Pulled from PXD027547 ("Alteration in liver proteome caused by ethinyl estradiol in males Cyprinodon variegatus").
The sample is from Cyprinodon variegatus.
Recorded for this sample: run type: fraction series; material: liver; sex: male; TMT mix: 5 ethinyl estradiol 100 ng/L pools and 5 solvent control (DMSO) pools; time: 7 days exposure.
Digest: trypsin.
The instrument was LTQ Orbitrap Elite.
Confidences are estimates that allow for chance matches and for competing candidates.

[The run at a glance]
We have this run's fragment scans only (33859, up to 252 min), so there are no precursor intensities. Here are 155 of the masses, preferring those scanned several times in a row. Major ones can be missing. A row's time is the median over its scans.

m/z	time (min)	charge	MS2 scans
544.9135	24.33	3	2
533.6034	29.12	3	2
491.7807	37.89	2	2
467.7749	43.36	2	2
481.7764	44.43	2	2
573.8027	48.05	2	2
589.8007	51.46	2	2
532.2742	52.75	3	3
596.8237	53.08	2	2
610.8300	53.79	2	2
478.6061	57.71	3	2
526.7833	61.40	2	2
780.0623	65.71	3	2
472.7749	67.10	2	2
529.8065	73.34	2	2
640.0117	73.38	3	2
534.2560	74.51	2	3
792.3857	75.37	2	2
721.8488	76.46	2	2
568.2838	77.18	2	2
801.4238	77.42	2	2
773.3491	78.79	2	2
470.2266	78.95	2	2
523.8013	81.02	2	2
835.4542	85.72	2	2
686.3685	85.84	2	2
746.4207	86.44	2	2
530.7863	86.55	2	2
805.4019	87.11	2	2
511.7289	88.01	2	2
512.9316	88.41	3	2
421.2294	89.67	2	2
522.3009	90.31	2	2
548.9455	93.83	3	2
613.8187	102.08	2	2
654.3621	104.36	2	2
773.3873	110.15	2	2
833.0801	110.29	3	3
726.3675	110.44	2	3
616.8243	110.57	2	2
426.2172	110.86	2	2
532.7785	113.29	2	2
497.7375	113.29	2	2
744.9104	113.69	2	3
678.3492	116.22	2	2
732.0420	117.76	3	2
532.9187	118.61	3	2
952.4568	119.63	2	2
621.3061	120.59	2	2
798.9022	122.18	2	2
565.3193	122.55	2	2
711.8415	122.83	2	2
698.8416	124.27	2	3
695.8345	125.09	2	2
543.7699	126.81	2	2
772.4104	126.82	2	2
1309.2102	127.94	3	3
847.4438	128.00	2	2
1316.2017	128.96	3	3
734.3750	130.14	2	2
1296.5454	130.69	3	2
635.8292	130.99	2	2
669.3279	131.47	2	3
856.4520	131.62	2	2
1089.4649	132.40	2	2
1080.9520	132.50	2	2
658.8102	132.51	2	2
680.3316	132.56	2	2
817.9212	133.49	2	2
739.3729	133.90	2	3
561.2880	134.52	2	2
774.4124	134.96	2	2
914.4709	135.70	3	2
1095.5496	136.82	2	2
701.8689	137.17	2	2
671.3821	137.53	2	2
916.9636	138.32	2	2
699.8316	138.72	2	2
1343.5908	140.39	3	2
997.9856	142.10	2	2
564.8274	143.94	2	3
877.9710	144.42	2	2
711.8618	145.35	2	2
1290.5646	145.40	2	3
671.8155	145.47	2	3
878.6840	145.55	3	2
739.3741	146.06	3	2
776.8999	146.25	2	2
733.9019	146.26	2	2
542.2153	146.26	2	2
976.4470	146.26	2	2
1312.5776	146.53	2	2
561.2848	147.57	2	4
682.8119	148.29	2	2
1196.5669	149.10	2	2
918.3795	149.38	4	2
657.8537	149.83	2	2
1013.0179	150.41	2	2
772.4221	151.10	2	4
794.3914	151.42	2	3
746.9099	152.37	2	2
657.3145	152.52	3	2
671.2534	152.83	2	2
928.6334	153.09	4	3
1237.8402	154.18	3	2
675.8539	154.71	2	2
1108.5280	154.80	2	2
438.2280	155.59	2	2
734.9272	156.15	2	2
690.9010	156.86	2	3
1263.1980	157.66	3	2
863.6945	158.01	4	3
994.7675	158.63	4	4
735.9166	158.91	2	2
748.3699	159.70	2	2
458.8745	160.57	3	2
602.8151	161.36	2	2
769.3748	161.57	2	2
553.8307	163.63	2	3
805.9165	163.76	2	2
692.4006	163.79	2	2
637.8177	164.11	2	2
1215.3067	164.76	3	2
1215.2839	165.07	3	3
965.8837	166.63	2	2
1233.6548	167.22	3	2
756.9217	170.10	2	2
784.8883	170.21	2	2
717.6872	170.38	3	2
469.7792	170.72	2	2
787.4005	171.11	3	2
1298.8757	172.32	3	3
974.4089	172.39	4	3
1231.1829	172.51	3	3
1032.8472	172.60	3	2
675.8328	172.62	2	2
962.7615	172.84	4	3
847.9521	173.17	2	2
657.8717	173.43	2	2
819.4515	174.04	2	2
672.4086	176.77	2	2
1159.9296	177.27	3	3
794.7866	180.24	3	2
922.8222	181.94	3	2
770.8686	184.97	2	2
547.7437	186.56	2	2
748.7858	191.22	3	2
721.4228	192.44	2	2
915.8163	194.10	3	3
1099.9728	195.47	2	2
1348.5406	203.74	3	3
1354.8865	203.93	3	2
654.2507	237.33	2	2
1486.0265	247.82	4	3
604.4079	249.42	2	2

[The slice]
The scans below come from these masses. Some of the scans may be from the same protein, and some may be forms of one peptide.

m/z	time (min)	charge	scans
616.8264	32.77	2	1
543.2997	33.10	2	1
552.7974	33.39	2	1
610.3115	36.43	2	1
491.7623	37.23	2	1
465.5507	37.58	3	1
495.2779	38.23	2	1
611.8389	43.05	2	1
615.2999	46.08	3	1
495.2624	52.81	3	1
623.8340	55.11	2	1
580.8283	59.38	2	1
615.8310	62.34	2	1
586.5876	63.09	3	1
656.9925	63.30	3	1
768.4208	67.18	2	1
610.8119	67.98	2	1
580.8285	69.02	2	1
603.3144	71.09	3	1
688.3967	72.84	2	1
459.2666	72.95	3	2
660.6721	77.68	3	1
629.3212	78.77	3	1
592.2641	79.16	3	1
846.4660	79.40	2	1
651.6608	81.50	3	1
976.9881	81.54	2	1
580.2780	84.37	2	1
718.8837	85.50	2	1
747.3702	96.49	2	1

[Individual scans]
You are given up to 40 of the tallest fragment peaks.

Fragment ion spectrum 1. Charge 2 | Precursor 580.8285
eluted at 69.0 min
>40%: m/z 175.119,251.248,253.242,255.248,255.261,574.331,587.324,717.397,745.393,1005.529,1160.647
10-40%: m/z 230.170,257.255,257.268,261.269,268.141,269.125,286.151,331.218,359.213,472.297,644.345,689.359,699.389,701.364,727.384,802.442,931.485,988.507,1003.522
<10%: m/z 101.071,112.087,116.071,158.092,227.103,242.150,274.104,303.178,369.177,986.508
Ion assignments:
m/z 175.12: y1 +R
m/z 303.18: y2 +Q
m/z 574.33: y5 +GTI
m/z 689.36: y6 +D
m/z 802.44: y7 +L
m/z 359.21: b1 +(+229.16)-E
m/z 472.30: b2 +L
m/z 587.32: b3 +D
m/z 644.35: b4 +G
m/z 745.39: b5 +T
m/z 158.09: y1-NH3
m/z 286.15: y2-NH3
m/z 727.38: b5-H2O
m/z 331.22: a1
m/z 717.40: a5
m/z 1160.65: precursor
m/z 274.10: int(DGT)
m/z 101.07: Imm-Q
m/z 112.09: Imm-R-NH3
m/z 230.17: whole tag
Proposed peptide: (+229.16)-ELDGTIQR
Chance of being right: 0.99

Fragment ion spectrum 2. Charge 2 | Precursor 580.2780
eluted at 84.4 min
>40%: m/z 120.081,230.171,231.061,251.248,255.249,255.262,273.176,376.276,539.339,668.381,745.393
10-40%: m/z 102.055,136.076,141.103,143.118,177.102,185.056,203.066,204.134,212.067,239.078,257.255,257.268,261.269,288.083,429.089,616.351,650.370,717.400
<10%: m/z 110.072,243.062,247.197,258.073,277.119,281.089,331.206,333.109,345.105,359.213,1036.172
Ion assignments:
m/z 376.28: y1 +K(+229.16)
m/z 539.34: y2 +Y
m/z 668.38: y3 +E
m/z 231.06: b2 +DD
m/z 288.08: b3 +G
m/z 345.11: b4 +G
m/z 650.37: y3-H2O
m/z 203.07: a2
m/z 102.06: Imm-E
m/z 120.08: Imm-F
m/z 136.08: Imm-Y
m/z 230.17: whole tag
Proposed peptide: DDGGFEYK(+229.16)
Chance of being right: 0.99

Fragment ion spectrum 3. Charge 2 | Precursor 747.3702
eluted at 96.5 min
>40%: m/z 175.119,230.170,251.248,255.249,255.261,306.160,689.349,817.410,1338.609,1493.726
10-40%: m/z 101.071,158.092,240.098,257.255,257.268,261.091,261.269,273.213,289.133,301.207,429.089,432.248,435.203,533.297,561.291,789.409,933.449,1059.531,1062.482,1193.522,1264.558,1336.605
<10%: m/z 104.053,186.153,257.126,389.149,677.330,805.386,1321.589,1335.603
Ion assignments:
m/z 175.12: y1 +R
m/z 306.16: y2 +M
m/z 435.20: y3 +E
m/z 677.33: y5 +LE
m/z 805.39: y6 +Q
m/z 933.45: y7 +Q
m/z 1062.48: y8 +E
m/z 1193.52: y9 +M
m/z 301.21: b1 +(+229.16)-A
m/z 432.25: b2 +M
m/z 561.29: b3 +E
m/z 689.35: b4 +Q
m/z 817.41: b5 +Q
m/z 1059.53: b7 +LE
m/z 158.09: y1-NH3
m/z 289.13: y2-NH3
m/z 273.21: a1
m/z 533.30: a3
m/z 789.41: a5
m/z 1493.73: precursor
m/z 389.15: int(MEQ)
m/z 101.07: Imm-Q
m/z 104.05: Imm-M
m/z 230.17: whole tag
Proposed peptide: (+229.16)-AMEQQLEEMR
Chance of being right: 0.99

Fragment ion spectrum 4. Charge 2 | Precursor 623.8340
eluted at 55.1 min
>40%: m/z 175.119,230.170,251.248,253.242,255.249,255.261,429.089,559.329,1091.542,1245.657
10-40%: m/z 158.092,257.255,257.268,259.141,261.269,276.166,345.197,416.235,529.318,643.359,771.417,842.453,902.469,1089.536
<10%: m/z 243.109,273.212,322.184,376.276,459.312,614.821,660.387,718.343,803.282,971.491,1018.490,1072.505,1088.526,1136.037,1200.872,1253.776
Ion assignments:
m/z 175.12: y1 +R
m/z 276.17: y2 +T
m/z 718.34: y6
m/z 902.47: y8 +AL
m/z 345.20: b1 +(+229.16)-D
m/z 416.24: b2 +A
m/z 529.32: b3 +L
m/z 643.36: b4 +N
m/z 771.42: b5 +Q
m/z 842.45: b6 +A
m/z 971.49: b7 +E
m/z 158.09: y1-NH3
m/z 259.14: y2-NH3
m/z 614.82: precursor-H2O²⁺
m/z 230.17: whole tag
Proposed peptide: (+229.16)-DALNQAETR
Chance of being right: 0.99

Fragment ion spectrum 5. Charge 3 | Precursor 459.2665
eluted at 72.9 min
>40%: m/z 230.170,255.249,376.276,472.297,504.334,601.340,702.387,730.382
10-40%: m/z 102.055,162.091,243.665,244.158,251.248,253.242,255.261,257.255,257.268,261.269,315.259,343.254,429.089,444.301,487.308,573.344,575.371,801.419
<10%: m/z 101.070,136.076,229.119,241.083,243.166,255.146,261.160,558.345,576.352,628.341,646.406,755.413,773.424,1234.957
Ion assignments:
m/z 376.28: y1 +K(+229.16)
m/z 504.33: y2 +Q
m/z 575.37: y3 +A
m/z 646.41: y4 +A
m/z 343.25: b1 +(+229.16)-I
m/z 472.30: b2 +E
m/z 601.34: b3 +E
m/z 730.38: b4 +E
m/z 801.42: b5 +A
m/z 487.31: y2-NH3
m/z 244.16: y2-NH3²⁺
m/z 558.35: y3-NH3
m/z 315.26: a1
m/z 444.30: a2
m/z 573.34: a3
m/z 702.39: a4
m/z 773.42: a5
m/z 101.07: Imm-Q
m/z 102.06: Imm-E
m/z 230.17: whole tag
Proposed peptide: (+229.16)-IEEEAAQK(+229.16)
Chance of being right: 0.99

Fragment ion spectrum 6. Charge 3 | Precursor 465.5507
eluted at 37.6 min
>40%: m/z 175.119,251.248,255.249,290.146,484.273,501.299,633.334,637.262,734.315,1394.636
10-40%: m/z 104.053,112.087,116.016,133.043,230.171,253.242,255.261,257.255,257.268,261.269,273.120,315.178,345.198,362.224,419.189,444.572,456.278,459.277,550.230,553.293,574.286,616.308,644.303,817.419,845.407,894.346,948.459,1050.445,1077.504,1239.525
Ion assignments:
m/z 175.12: y1 +R
m/z 290.15: y2 +D
m/z 419.19: y3 +E
m/z 550.23: y4 +M
m/z 637.26: y5 +S
m/z 734.32: y6 +P
m/z 894.35: y7 +C(+57.02)
m/z 1050.45: y8 +R
m/z 345.20: b1 +(+229.16)-D
m/z 501.30: b2 +R
m/z 845.41: b5 +C(+57.02)PS
m/z 273.12: y2-NH3
m/z 484.27: b2-NH3
m/z 644.30: b3-NH3
m/z 633.33: a3
m/z 817.42: a5
m/z 1394.64: precursor
m/z 104.05: Imm-M
m/z 112.09: Imm-R-NH3
m/z 133.04: Imm-C(cam)
m/z 230.17: whole tag
Proposed peptide: (+229.16)-DRC(+57.02)PSMEDR
Chance of being right: 0.99

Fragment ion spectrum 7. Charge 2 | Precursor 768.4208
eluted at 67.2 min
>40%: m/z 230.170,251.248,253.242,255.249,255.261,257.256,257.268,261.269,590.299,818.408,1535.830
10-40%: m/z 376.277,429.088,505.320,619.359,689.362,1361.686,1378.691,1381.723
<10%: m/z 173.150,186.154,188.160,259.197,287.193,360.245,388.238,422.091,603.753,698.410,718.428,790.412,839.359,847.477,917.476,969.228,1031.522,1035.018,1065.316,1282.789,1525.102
Ion assignments:
m/z 376.28: y1 +K(+229.16)
m/z 505.32: y2 +E
m/z 619.36: y3 +N
m/z 718.43: y4 +V
m/z 847.48: y5 +E
m/z 287.19: b1 +(+229.16)-G
m/z 388.24: b2 +T
m/z 590.30: b4 +SD
m/z 689.36: b5 +V
m/z 818.41: b6 +E
m/z 917.48: b7 +V
m/z 1031.52: b8 +N
m/z 259.20: a1
m/z 360.25: a2
m/z 790.41: a6
m/z 1535.83: precursor
m/z 230.17: whole tag
Proposed peptide: (+229.16)-GTSDVEVNEK(+229.16)
Chance of being right: 0.99

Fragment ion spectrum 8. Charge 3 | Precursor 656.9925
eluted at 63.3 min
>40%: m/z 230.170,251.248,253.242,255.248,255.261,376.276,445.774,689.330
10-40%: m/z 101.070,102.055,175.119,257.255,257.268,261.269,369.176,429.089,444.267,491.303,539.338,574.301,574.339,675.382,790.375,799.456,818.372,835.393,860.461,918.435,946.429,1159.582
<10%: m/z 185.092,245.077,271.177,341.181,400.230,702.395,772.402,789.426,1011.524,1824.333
Ion assignments:
m/z 376.28: y1 +K(+229.16)
m/z 491.30: y2 +D
m/z 574.30: b4
m/z 689.33: b5 +D
m/z 818.37: b6 +E
m/z 946.43: b7 +Q
m/z 574.34: y3-CH4SO
m/z 675.38: y4-CH4SO
m/z 789.43: y5-CH4SO
m/z 860.46: y6-CH4SO
m/z 790.38: a6
m/z 918.44: a7
m/z 101.07: Imm-Q
m/z 102.06: Imm-E
m/z 230.17: whole tag
Proposed peptide: (+229.16)-GGTEDEQVANTM(+15.99)DK(+229.16)
Chance of being right: 0.90

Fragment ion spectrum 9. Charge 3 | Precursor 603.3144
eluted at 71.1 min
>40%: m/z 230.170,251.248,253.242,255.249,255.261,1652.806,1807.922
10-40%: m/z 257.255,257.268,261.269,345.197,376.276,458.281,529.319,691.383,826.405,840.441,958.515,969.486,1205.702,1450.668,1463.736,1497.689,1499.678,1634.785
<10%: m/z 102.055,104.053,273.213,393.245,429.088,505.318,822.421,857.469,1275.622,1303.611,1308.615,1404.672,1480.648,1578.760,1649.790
Ion assignments:
m/z 376.28: y1 +K(+229.16)
m/z 505.32: y2 +E
m/z 691.38: y4 +GE
m/z 822.42: y5 +M
m/z 1463.74: y11
m/z 345.20: b1 +(+229.16)-D
m/z 458.28: b2 +L
m/z 529.32: b3 +A
m/z 857.47: b6 +GRD
m/z 1303.61: b10
m/z 840.44: b6-NH3
m/z 969.49: b7-NH3
m/z 1275.62: a10
m/z 1807.92: precursor
m/z 102.06: Imm-E
m/z 104.05: Imm-M
m/z 230.17: whole tag
Proposed peptide: (+229.16)-DLAGRDEMGEEK(+229.16)
Chance of being right: 0.99

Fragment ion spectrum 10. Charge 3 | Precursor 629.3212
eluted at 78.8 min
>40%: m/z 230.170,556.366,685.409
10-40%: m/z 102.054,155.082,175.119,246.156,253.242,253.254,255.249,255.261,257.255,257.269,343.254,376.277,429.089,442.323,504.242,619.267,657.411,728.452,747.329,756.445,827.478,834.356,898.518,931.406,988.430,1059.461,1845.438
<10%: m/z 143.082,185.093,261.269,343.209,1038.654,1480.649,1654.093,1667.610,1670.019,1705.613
Ion assignments:
m/z 175.12: y1 +R
m/z 246.16: y2 +A
m/z 504.24: y4 +EE
m/z 619.27: y5 +D
m/z 747.33: y6 +Q
m/z 834.36: y7 +S
m/z 931.41: y8 +P
m/z 988.43: y9 +G
m/z 1059.46: y10 +A
m/z 343.25: b1 +(+229.16)-L
m/z 442.32: b2 +V
m/z 556.37: b3 +N
m/z 685.41: b4 +E
m/z 756.45: b5 +A
m/z 827.48: b6 +A
m/z 898.52: b7 +A
m/z 657.41: a4
m/z 728.45: a5
m/z 143.08: int(AA)
m/z 155.08: int(GP)
m/z 185.09: int(PS)
m/z 102.05: Imm-E
m/z 230.17: whole tag
Proposed peptide: (+229.16)-LVNEAAAGPSQDEEAR
Chance of being right: 0.99

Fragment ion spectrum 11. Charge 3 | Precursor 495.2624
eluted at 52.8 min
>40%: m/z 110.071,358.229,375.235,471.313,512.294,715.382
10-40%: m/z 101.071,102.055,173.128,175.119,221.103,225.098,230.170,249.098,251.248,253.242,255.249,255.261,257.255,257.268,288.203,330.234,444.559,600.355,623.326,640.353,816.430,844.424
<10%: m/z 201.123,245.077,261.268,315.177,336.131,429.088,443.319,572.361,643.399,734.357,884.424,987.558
Ion assignments:
m/z 175.12: y1 +R
m/z 288.20: y2 +L
m/z 375.24: y3 +S
m/z 512.29: y4 +H
m/z 640.35: y5 +Q
m/z 884.42: y7 +DE
m/z 358.23: b1 +(+229.16)-Q
m/z 471.31: b2 +L
m/z 600.36: b3 +E
m/z 715.38: b4 +D
m/z 844.42: b5 +E
m/z 623.33: y5-NH3
m/z 330.23: a1
m/z 443.32: a2
m/z 572.36: a3
m/z 816.43: a5
m/z 173.13: int(SL-CO)
m/z 201.12: int(SL)
m/z 225.10: int(HS)
m/z 245.08: int(ED)
m/z 101.07: Imm-Q
m/z 102.06: Imm-E
m/z 110.07: Imm-H
m/z 230.17: whole tag
Proposed peptide: (+229.16)-QLEDEQHSLR
Chance of being right: 0.99

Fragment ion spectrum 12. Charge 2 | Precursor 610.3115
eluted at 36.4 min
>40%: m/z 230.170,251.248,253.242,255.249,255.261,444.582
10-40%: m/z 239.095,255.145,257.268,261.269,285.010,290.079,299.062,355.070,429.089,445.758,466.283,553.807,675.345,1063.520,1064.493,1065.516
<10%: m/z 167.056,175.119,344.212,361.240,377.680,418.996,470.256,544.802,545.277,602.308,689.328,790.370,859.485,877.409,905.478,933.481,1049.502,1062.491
Ion assignments:
m/z 175.12: y1 +R
m/z 675.35: y7
m/z 545.28: b3 +(+229.16)-AED
m/z 602.31: b4 +G
m/z 689.33: b5 +S
m/z 790.37: b6 +T
m/z 877.41: b7 +S
m/z 255.15: y2-NH3
m/z 230.17: whole tag
Proposed peptide: (+229.16)-AEDGSTSAPR
Chance of being right: 0.90

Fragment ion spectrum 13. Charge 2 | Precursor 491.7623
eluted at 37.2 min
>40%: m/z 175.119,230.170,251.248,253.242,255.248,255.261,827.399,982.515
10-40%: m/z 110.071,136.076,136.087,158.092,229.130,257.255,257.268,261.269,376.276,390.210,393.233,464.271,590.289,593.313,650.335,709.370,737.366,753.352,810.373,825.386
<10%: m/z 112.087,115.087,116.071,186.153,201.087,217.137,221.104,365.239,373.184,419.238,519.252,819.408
Ion assignments:
m/z 175.12: y1 +R
m/z 390.21: y4 +GSA
m/z 519.25: y5 +E
m/z 590.29: y6 +A
m/z 393.23: b1 +(+229.16)-Y
m/z 464.27: b2 +A
m/z 593.31: b3 +E
m/z 650.34: b4 +G
m/z 737.37: b5 +S
m/z 158.09: y1-NH3
m/z 229.13: y2-NH3
m/z 373.18: y4-NH3
m/z 365.24: a1
m/z 709.37: a5
m/z 982.52: precursor
m/z 112.09: Imm-R-NH3
m/z 136.08: Imm-Y
m/z 230.17: whole tag
Proposed peptide: (+229.16)-YAEGSAR
Chance of being right: 0.99

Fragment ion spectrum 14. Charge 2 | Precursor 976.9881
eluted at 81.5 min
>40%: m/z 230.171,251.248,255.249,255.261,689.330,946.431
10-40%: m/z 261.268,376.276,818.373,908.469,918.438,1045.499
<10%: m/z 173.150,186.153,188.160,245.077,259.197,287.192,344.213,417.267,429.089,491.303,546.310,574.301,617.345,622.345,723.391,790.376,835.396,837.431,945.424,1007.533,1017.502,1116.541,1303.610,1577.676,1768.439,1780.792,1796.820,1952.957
Against scan 8, this peptide measures about 15.99 Da lighter. Shared peaks include that scan's b4, b5, b6, b7, y1 and y2.
Ion assignments:
m/z 376.28: y1 +K(+229.16)
m/z 491.30: y2 +D
m/z 622.35: y3 +M
m/z 723.39: y4 +T
m/z 837.43: y5 +N
m/z 908.47: y6 +A
m/z 1007.53: y7 +V
m/z 287.19: b1 +(+229.16)-G
m/z 344.21: b2 +G
m/z 574.30: b4 +TE
m/z 689.33: b5 +D
m/z 818.37: b6 +E
m/z 946.43: b7 +Q
m/z 1045.50: b8 +V
m/z 1116.54: b9 +A
m/z 259.20: a1
m/z 417.27: a3
m/z 546.31: a4
m/z 790.38: a6
m/z 918.44: a7
m/z 1017.50: a8
m/z 1952.96: precursor
m/z 230.17: whole tag
Proposed peptide: (+229.16)-GGTEDEQVANTMDK(+229.16)
Chance of being right: 0.99

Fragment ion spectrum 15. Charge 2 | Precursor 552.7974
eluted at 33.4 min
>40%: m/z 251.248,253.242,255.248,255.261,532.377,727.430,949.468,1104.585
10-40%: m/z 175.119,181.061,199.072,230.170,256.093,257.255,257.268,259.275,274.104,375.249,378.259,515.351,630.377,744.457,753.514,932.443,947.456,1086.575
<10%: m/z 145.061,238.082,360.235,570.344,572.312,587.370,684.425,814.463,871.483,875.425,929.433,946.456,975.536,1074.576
Ion assignments:
m/z 175.12: y1 +R
m/z 532.38: y2 +K(+229.16)
m/z 744.46: y4 +PD
m/z 975.54: y7 +SGS
m/z 274.10: b3 +(+42.01)-SSG
m/z 515.35: y2-NH3
m/z 630.38: y3-NH3
m/z 727.43: y4-NH3
m/z 814.46: y5-NH3
m/z 871.48: y6-NH3
m/z 199.07: b2-H2O
m/z 256.09: b3-H2O
m/z 1104.59: precursor
m/z 570.34: int(PDK(+229.16))
m/z 230.17: whole tag
Proposed peptide: (+42.01)-SSGSPDK(+229.16)R
Chance of being right: 0.99

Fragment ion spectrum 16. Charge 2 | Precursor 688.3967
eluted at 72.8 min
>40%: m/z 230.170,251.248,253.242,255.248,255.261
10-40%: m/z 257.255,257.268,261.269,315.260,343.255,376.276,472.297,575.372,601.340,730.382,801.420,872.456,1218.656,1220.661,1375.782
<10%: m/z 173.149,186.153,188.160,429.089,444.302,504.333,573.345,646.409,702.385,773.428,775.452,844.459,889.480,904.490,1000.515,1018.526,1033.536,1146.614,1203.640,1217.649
The same neutral mass as scan 5, in a different charge state and at about the same time. Shared peaks include that scan's b2, b3, b4, b5, y1, y2, y3 and y4.
Ion assignments:
m/z 376.28: y1 +K(+229.16)
m/z 504.33: y2 +Q
m/z 575.37: y3 +A
m/z 646.41: y4 +A
m/z 775.45: y5 +E
m/z 904.49: y6 +E
m/z 1033.54: y7 +E
m/z 343.26: b1 +(+229.16)-I
m/z 472.30: b2 +E
m/z 601.34: b3 +E
m/z 730.38: b4 +E
m/z 801.42: b5 +A
m/z 872.46: b6 +A
m/z 1000.52: b7 +Q
m/z 315.26: a1
m/z 444.30: a2
m/z 573.35: a3
m/z 702.39: a4
m/z 773.43: a5
m/z 844.46: a6
m/z 1375.78: precursor
m/z 230.17: whole tag
Proposed peptide: (+229.16)-IEEEAAQK(+229.16)
Chance of being right: 0.99

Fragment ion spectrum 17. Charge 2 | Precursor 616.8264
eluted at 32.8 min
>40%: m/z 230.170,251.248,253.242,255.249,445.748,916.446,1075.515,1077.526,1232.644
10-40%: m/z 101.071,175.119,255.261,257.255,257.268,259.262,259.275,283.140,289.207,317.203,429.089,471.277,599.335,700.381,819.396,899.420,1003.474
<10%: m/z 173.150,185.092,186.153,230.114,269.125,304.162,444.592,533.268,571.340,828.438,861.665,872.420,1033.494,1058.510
Ion assignments:
m/z 175.12: y1 +R
m/z 304.16: y2 +E
m/z 533.27: y4 +QT
m/z 819.40: y7 +GQT
m/z 916.45: y8 +P
m/z 317.20: b1 +(+229.16)-S
m/z 471.28: b3 +PG
m/z 599.34: b4 +Q
m/z 700.38: b5 +T
m/z 828.44: b6 +Q
m/z 899.42: y8-NH3
m/z 289.21: a1
m/z 571.34: a4
m/z 1232.64: precursor
m/z 283.14: int(PGQ)
m/z 101.07: Imm-Q
m/z 230.17: whole tag
Proposed peptide: (+229.16)-SPGQTQTER
Chance of being right: 0.99

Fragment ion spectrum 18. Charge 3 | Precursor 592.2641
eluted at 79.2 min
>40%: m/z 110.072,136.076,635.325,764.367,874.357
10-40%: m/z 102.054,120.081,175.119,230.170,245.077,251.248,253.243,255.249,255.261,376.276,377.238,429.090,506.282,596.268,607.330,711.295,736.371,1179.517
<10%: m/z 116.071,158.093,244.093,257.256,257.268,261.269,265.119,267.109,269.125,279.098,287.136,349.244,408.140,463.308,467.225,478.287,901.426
Ion assignments:
m/z 175.12: y1 +R
m/z 467.23: y3 +YE
m/z 596.27: y4 +E
m/z 711.30: y5 +D
m/z 874.36: y6 +Y
m/z 377.24: b1 +(+229.16)-F
m/z 506.28: b2 +E
m/z 635.33: b3 +E
m/z 764.37: b4 +E
m/z 901.43: b5 +H
m/z 1179.52: b7 +YD
m/z 158.09: y1-NH3
m/z 287.14: y2-NH3
m/z 349.24: a1
m/z 478.29: a2
m/z 607.33: a3
m/z 736.37: a4
m/z 245.08: int(DE)
m/z 267.11: int(EH)
m/z 279.10: int(YD)
m/z 408.14: int(YDE)
m/z 102.05: Imm-E
m/z 110.07: Imm-H
m/z 120.08: Imm-F
m/z 136.08: Imm-Y
m/z 230.17: whole tag
Proposed peptide: (+229.16)-FEEEHYDEYER
Chance of being right: 0.99

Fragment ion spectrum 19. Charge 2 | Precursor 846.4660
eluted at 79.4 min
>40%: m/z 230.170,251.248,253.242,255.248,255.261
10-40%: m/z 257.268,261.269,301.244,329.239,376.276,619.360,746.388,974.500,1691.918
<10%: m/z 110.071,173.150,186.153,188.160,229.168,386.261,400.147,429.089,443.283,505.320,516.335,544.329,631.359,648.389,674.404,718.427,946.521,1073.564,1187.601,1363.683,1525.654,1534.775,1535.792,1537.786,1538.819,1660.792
Compared with scan 7, the neutral mass is about 156.09 Da heavier. The peaks in common include that scan's y1, y2, y3 and y4. Shifted by that mass: scan 7's b1 to 443.28 (b3 here), b2 to 544.33 (b4 here), b4 to 746.39 (b6 here), b6 to 974.50 (b8 here), b7 to 1073.56 (b9 here).
Ion assignments:
m/z 376.28: y1 +K(+229.16)
m/z 505.32: y2 +E
m/z 619.36: y3 +N
m/z 718.43: y4 +V
m/z 1363.68: y11
m/z 329.24: b1 +(+229.16)-V
m/z 386.26: b2 +G
m/z 443.28: b3 +G
m/z 544.33: b4 +T
m/z 631.36: b5 +S
m/z 746.39: b6 +D
m/z 974.50: b8 +VE
m/z 1073.56: b9 +V
m/z 1187.60: b10 +N
m/z 301.24: a1
m/z 516.34: a4
m/z 1691.92: precursor
m/z 230.17: whole tag
Proposed peptide: (+229.16)-VGGTSDVEVNEK(+229.16)
Chance of being right: 0.99

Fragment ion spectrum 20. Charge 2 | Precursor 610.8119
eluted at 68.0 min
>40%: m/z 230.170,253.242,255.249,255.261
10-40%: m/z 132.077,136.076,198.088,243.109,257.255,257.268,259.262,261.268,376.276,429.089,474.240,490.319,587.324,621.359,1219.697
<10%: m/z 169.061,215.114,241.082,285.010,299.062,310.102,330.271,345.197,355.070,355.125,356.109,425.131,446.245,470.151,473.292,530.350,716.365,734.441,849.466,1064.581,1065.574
Ion assignments:
m/z 376.28: y1 +K(+229.16)
m/z 490.32: y2 +N
m/z 734.44: y4 +MI
m/z 849.47: y5 +D
m/z 243.11: b2 +QN
m/z 473.29: y2-NH3
m/z 355.13: b3-NH3
m/z 470.15: b4-NH3
m/z 215.11: a2
m/z 230.17: whole tag
Proposed peptide: QNEDMINK(+229.16)
Chance of being right: 0.98

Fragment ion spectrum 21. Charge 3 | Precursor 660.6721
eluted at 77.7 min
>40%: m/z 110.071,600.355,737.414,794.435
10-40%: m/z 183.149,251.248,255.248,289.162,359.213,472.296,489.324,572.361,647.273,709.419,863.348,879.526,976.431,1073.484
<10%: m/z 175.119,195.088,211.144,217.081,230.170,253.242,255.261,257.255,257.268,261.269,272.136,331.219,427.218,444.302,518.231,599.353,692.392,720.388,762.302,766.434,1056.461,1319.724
Ion assignments:
m/z 175.12: y1 +R
m/z 289.16: y2 +N
m/z 518.23: y4 +ND
m/z 647.27: y5 +E
m/z 762.30: y6 +D
m/z 863.35: y7 +T
m/z 976.43: y8 +I
m/z 1073.48: y9 +P
m/z 359.21: b1 +(+229.16)-E
m/z 472.30: b2 +L
m/z 600.36: b3 +Q
m/z 737.41: b4 +H
m/z 794.44: b5 +G
m/z 272.14: y2-NH3
m/z 1056.46: y9-NH3
m/z 720.39: b4-NH3
m/z 331.22: a1
m/z 444.30: a2
m/z 572.36: a3
m/z 709.42: a4
m/z 183.15: int(IP-CO)
m/z 195.09: int(HG)
m/z 211.14: int(IP)
m/z 217.08: int(TD)
m/z 427.22: int(PITD)
m/z 110.07: Imm-H
m/z 230.17: whole tag
Proposed peptide: (+229.16)-ELQHGIPITDENDNR
Chance of being right: 0.99

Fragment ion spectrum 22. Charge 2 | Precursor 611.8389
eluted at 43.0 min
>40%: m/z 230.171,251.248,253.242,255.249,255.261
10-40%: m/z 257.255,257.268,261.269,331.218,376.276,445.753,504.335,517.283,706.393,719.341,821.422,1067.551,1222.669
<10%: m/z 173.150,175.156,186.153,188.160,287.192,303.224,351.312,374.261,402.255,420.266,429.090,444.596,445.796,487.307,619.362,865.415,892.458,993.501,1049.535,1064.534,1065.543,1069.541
Ion assignments:
m/z 376.28: y1 +K(+229.16)
m/z 504.34: y2 +Q
m/z 619.36: y3 +D
m/z 706.39: y4 +S
m/z 821.42: y5 +N(+0.98)
m/z 892.46: y6 +A
m/z 331.22: b1 +(+229.16)-T
m/z 402.26: b2 +A
m/z 517.28: b3 +N(+0.98)
m/z 719.34: b5 +SD
m/z 487.31: y2-NH3
m/z 303.22: a1
m/z 374.26: a2
m/z 1222.67: precursor
m/z 230.17: whole tag
Proposed peptide: (+229.16)-TAN(+0.98)SDQK(+229.16)
Chance of being right: 0.99

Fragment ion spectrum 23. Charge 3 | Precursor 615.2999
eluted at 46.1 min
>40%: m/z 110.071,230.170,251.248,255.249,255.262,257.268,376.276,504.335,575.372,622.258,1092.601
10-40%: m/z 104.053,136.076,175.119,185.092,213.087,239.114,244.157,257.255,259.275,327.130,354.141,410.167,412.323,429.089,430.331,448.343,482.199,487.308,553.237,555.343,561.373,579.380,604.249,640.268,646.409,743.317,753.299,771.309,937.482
Ion assignments:
m/z 376.28: y1 +K(+229.16)
m/z 504.34: y2 +Q
m/z 575.37: y3 +A
m/z 646.41: y4 +A
m/z 239.11: b2 +HT
m/z 354.14: b3 +D
m/z 482.20: b4 +Q
m/z 553.24: b5 +A
m/z 640.27: b6 +S
m/z 771.31: b7 +M
m/z 487.31: y2-NH3
m/z 244.16: y2-NH3²⁺
m/z 622.26: b6-H2O
m/z 753.30: b7-H2O
m/z 743.32: a7
m/z 185.09: int(PD-CO)
m/z 213.09: int(PD)
m/z 327.13: int(PDN)
m/z 104.05: Imm-M
m/z 110.07: Imm-H
m/z 230.17: whole tag
Proposed peptide: HTDQASMPDNTAAQK(+229.16)
Chance of being right: 0.99

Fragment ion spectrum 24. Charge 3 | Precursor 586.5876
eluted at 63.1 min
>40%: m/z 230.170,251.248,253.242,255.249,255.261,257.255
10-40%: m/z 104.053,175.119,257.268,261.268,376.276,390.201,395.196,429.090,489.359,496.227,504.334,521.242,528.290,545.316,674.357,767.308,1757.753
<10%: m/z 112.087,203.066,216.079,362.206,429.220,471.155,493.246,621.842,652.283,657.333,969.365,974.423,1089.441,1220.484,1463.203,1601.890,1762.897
Ion assignments:
m/z 175.12: y1 +R
m/z 545.32: y4 +VRD
m/z 674.36: y5 +E
m/z 395.20: y6²⁺ +D
m/z 496.23: y8²⁺ +SD
m/z 390.20: b1 +(+229.16)-C(+57.02)
m/z 521.24: b2 +M
m/z 652.28: b3 +M
m/z 767.31: b4 +D
m/z 969.37: b6 +SD
m/z 429.22: y3-NH3
m/z 528.29: y4-NH3
m/z 657.33: y5-NH3
m/z 974.42: y8-NH3
m/z 1089.44: y9-NH3
m/z 1220.48: y10-NH3
m/z 362.21: a1
m/z 493.25: a2
m/z 1757.75: precursor
m/z 104.05: Imm-M
m/z 112.09: Imm-R-NH3
m/z 230.17: whole tag
Proposed peptide: (+229.16)-C(+57.02)MMDSDDEVRDR
Chance of being right: 0.99

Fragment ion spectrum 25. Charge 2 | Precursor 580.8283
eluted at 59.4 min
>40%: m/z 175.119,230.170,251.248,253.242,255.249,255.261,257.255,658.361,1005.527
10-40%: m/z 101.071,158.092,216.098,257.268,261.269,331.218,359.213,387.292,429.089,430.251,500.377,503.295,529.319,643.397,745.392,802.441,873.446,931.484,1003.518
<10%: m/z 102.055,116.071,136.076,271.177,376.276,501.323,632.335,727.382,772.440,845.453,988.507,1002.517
Ion assignments:
m/z 175.12: y1 +R
m/z 503.30: y4 +SQI
m/z 632.34: y5 +E
m/z 802.44: y7 +AV
m/z 359.21: b1 +(+229.16)-E
m/z 430.25: b2 +A
m/z 529.32: b3 +V
m/z 658.36: b4 +E
m/z 745.39: b5 +S
m/z 873.45: b6 +Q
m/z 158.09: y1-NH3
m/z 271.18: y2-NH3
m/z 727.38: b5-H2O
m/z 331.22: a1
m/z 501.32: a3
m/z 845.45: a6
m/z 101.07: Imm-Q
m/z 102.06: Imm-E
m/z 230.17: whole tag
Proposed peptide: (+229.16)-EAVESQIR
Chance of being right: 0.99

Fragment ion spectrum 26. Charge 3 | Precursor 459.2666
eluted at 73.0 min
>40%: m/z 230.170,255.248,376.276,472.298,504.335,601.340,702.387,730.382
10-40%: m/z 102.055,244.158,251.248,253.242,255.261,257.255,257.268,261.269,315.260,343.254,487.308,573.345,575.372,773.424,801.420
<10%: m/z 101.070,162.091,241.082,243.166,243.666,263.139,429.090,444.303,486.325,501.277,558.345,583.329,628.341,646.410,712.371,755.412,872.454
Same precursor as scan 5 and at about the same time. Shared peaks include scan 5's b2, b3, b4, b5, y1, y2, y3 and y4.
Ion assignments:
m/z 376.28: y1 +K(+229.16)
m/z 504.34: y2 +Q
m/z 575.37: y3 +A
m/z 646.41: y4 +A
m/z 343.25: b1 +(+229.16)-I
m/z 472.30: b2 +E
m/z 601.34: b3 +E
m/z 730.38: b4 +E
m/z 801.42: b5 +A
m/z 872.45: b6 +A
m/z 486.33: y2-H2O
m/z 487.31: y2-NH3
m/z 244.16: y2-NH3²⁺
m/z 558.35: y3-NH3
m/z 583.33: b3-H2O
m/z 712.37: b4-H2O
m/z 315.26: a1
m/z 444.30: a2
m/z 573.35: a3
m/z 702.39: a4
m/z 773.42: a5
m/z 101.07: Imm-Q
m/z 102.06: Imm-E
m/z 230.17: whole tag
Proposed peptide: (+229.16)-IEEEAAQK(+229.16)
Chance of being right: 0.99

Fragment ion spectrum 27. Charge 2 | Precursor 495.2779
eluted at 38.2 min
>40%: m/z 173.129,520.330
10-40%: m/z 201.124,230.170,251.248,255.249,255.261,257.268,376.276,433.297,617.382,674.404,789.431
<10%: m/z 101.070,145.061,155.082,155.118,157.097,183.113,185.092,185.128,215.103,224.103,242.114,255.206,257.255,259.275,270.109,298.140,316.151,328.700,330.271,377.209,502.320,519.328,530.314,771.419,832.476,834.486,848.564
Ion assignments:
m/z 376.28: y1 +K(+229.16)
m/z 433.30: y2 +G
m/z 185.09: b2 +(+42.01)-AA
m/z 157.10: a2
m/z 230.17: whole tag
Proposed peptide: (+42.01)-AASGEVGK(+229.16)
Chance of being right: 0.45

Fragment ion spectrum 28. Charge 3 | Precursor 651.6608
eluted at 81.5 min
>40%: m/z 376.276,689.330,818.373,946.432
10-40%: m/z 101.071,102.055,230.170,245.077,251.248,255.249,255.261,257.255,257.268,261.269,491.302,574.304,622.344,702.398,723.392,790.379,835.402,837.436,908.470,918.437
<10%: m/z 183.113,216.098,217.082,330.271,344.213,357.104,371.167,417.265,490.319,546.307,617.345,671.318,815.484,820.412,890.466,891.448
Same neutral mass as scan 14, at another charge and at about the same time. The peaks in common include scan 14's b6, b7, y1, y2, y3, y4, y5 and y6.
Ion assignments:
m/z 376.28: y1 +K(+229.16)
m/z 491.30: y2 +D
m/z 622.34: y3 +M
m/z 723.39: y4 +T
m/z 837.44: y5 +N
m/z 908.47: y6 +A
m/z 344.21: b2 +(+229.16)-GG
m/z 574.30: b4 +TE
m/z 689.33: b5 +D
m/z 818.37: b6 +E
m/z 946.43: b7 +Q
m/z 820.41: y5-NH3
m/z 890.47: y6-H2O
m/z 891.45: y6-NH3
m/z 671.32: b5-H2O
m/z 417.27: a3
m/z 546.31: a4
m/z 790.38: a6
m/z 918.44: a7
m/z 216.10: int(NT)
m/z 217.08: int(ED-CO)
m/z 245.08: int(ED)
m/z 101.07: Imm-Q
m/z 102.06: Imm-E
m/z 230.17: whole tag
Proposed peptide: (+229.16)-GGTEDEQVANTMDK(+229.16)
Chance of being right: 0.99

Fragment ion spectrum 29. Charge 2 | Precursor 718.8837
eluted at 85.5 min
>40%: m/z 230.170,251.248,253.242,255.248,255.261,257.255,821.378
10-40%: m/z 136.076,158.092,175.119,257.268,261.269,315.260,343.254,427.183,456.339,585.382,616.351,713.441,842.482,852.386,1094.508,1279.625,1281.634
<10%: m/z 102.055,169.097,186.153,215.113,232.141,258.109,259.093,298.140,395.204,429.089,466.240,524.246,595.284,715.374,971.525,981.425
Ion assignments:
m/z 175.12: y1 +R
m/z 466.24: y3 +YQ
m/z 595.28: y4 +E
m/z 852.39: y6 +QE
m/z 981.43: y7 +E
m/z 1094.51: y8 +L
m/z 343.25: b1 +(+229.16)-I
m/z 456.34: b2 +L
m/z 585.38: b3 +E
m/z 713.44: b4 +Q
m/z 842.48: b5 +E
m/z 971.53: b6 +E
m/z 158.09: y1-NH3
m/z 315.26: a1
m/z 102.06: Imm-E
m/z 136.08: Imm-Y
m/z 230.17: whole tag
Proposed peptide: (+229.16)-ILEQEEYQR
Chance of being right: 0.99

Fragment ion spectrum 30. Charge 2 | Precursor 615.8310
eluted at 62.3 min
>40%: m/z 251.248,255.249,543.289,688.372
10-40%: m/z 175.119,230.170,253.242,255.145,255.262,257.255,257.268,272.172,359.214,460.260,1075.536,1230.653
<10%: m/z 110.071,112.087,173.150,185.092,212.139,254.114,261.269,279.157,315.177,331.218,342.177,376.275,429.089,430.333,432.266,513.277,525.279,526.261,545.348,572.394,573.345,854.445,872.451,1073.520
Ion assignments:
m/z 175.12: y1 +R
m/z 272.17: y2 +P
m/z 543.29: y5 +PSS
m/z 359.21: b1 +(+229.16)-E
m/z 460.26: b2 +T
m/z 573.35: b3 +L
m/z 688.37: b4 +D
m/z 872.45: b6 +PS
m/z 255.15: y2-NH3
m/z 342.18: y3-NH3
m/z 525.28: y5-H2O
m/z 526.26: y5-NH3
m/z 854.45: b6-H2O
m/z 331.22: a1
m/z 432.27: a2
m/z 545.35: a3
m/z 1230.65: precursor
m/z 185.09: int(PS)
m/z 112.09: Imm-R-NH3
m/z 230.17: whole tag
Proposed peptide: (+229.16)-ETLDPSSPR
Chance of being right: 0.99

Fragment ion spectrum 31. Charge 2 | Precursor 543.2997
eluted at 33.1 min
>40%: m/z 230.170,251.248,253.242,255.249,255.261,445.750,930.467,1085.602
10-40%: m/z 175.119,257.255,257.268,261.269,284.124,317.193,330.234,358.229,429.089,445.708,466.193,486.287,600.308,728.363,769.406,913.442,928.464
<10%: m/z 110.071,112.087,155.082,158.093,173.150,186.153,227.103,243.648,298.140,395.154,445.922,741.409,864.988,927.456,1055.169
Ion assignments:
m/z 175.12: y1 +R
m/z 317.19: y3 +AA
m/z 600.31: y6 +GPE
m/z 728.36: y7 +Q
m/z 358.23: b1 +(+229.16)-Q
m/z 486.29: b2 +Q
m/z 769.41: b5 +GPE
m/z 158.09: y1-NH3
m/z 330.23: a1
m/z 741.41: a5
m/z 112.09: Imm-R-NH3
m/z 230.17: whole tag
Proposed peptide: (+229.16)-QQGPEAAR
Chance of being right: 0.50

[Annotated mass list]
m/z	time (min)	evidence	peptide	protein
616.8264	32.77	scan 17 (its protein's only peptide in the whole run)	(+229.16)-SPGQTQTER	Dpy-19-like 1, like (H. sapiens) (A0A3Q2EDF3) (rests on one peptide)
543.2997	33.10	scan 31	(+229.16)-QQGPEAAR (only a guess)	Neurobeachin (A0A3Q2DBX2), if the peptide is right
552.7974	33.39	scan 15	(+42.01)-SSGSPDK(+229.16)R	Transaldolase (A0A3Q2DC91)
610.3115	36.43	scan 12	(+229.16)-AEDGSTSAPR	Neurobeachin (A0A3Q2DBX2)
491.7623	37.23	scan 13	(+229.16)-YAEGSAR	Nuclear protein 1b (A0A3Q2D0X7)
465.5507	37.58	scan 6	(+229.16)-DRC(+57.02)PSMEDR	Cytochrome P450 2G1-like (A0A3Q2FQG3)
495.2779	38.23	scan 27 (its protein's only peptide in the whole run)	(+42.01)-AASGEVGK(+229.16) (only a guess)	Kelch repeat and BTB (POZ) domain containing 8 (A0A3Q2D7M4), if the peptide is right (rests on one peptide)
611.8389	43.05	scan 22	(+229.16)-TAN(+0.98)SDQK(+229.16)	60 kDa heat shock protein, mitochondrial (A0A3Q2DP15)
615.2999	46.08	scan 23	HTDQASMPDNTAAQK(+229.16)	Myosin-9 (A0A3Q2DV74)
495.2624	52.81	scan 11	(+229.16)-QLEDEQHSLR	Myosin-9 (A0A3Q2DV74)
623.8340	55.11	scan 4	(+229.16)-DALNQAETR	Nucleoprotein TPR (A0A3Q2D6B6)
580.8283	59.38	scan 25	(+229.16)-EAVESQIR	Neurobeachin (A0A3Q2DBX2)
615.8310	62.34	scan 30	(+229.16)-ETLDPSSPR	Cytochrome P450 2G1-like (A0A3Q2FQG3)
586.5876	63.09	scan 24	(+229.16)-C(+57.02)MMDSDDEVRDR	Coatomer subunit gamma (A0A3Q2E3N3)
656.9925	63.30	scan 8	(+229.16)-GGTEDEQVANTM(+15.99)DK(+229.16)	Transaldolase (A0A3Q2DC91)
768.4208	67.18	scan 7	(+229.16)-GTSDVEVNEK(+229.16)	60 kDa heat shock protein, mitochondrial (A0A3Q2DP15)
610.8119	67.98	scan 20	QNEDMINK(+229.16)	Nucleoprotein TPR (A0A3Q2D6B6)
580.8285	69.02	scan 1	(+229.16)-ELDGTIQR	Myosin-9 (A0A3Q2DV74)
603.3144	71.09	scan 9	(+229.16)-DLAGRDEMGEEK(+229.16)	Myosin-9 (A0A3Q2DV74)
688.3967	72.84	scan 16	(+229.16)-IEEEAAQK(+229.16)	Myosin-9 (A0A3Q2DV74)
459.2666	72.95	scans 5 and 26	(+229.16)-IEEEAAQK(+229.16)	Myosin-9 (A0A3Q2DV74)
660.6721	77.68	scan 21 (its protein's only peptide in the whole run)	(+229.16)-ELQHGIPITDENDNR	Sidoreflexin (A0A3Q2D955) (rests on one peptide)
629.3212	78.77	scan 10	(+229.16)-LVNEAAAGPSQDEEAR	Nucleoprotein TPR (A0A3Q2D6B6)
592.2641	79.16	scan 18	(+229.16)-FEEEHYDEYER	Nuclear protein 1b (A0A3Q2D0X7)
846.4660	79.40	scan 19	(+229.16)-VGGTSDVEVNEK(+229.16)	60 kDa heat shock protein, mitochondrial (A0A3Q2DP15)
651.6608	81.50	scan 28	(+229.16)-GGTEDEQVANTMDK(+229.16)	Transaldolase (A0A3Q2DC91)
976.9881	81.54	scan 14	(+229.16)-GGTEDEQVANTMDK(+229.16)	Transaldolase (A0A3Q2DC91)
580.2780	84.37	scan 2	DDGGFEYK(+229.16)	Coatomer subunit gamma (A0A3Q2E3N3)
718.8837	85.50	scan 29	(+229.16)-ILEQEEYQR	Myosin-9 (A0A3Q2DV74)
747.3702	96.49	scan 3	(+229.16)-AMEQQLEEMR	Myosin-9 (A0A3Q2DV74)

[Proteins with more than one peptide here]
- Scans 1, 3, 5, 9, 11, 16, 23, 26 and 29: 7 peptides of Myosin-9 (A0A3Q2DV74). These scans cover residues 360-374, 487-495, 1091-1098, 1332-1341, 1392-1399, 1528-1537 and 1571-1582 of its 1697 residues.
- Scans 2 and 24: 2 peptides of Coatomer subunit gamma (A0A3Q2E3N3). These scans cover residues 286-293 and 395-406 of its 723 residues.
- Scans 4, 10 and 20: 3 peptides of Nucleoprotein TPR (A0A3Q2D6B6). These scans cover residues 244-251, 1382-1397 and 1409-1417 of its 2192 residues.
- Scans 6 and 30: 2 peptides of Cytochrome P450 2G1-like (A0A3Q2FQG3). These scans cover residues 296-304 and 377-385 of its 539 residues.
- Scans 7, 19 and 22: 3 peptides of 60 kDa heat shock protein, mitochondrial (A0A3Q2DP15). These scans cover residues 406-417 and 456-462 of its 575 residues.
- Scans 8, 14, 15 and 28: 2 peptides of Transaldolase (A0A3Q2DC91). These scans cover residues 2-9 and 74-87 of its 375 residues.
- Scans 12 and 25: 2 peptides of Neurobeachin (A0A3Q2DBX2). These scans cover residues 1384-1393 and 2531-2538 of its 2928 residues. Scan 31 may belong here too.
- Scans 13 and 18: 2 peptides of Nuclear protein 1b (A0A3Q2D0X7). These scans cover residues 14-24 and 31-37 of its 74 residues.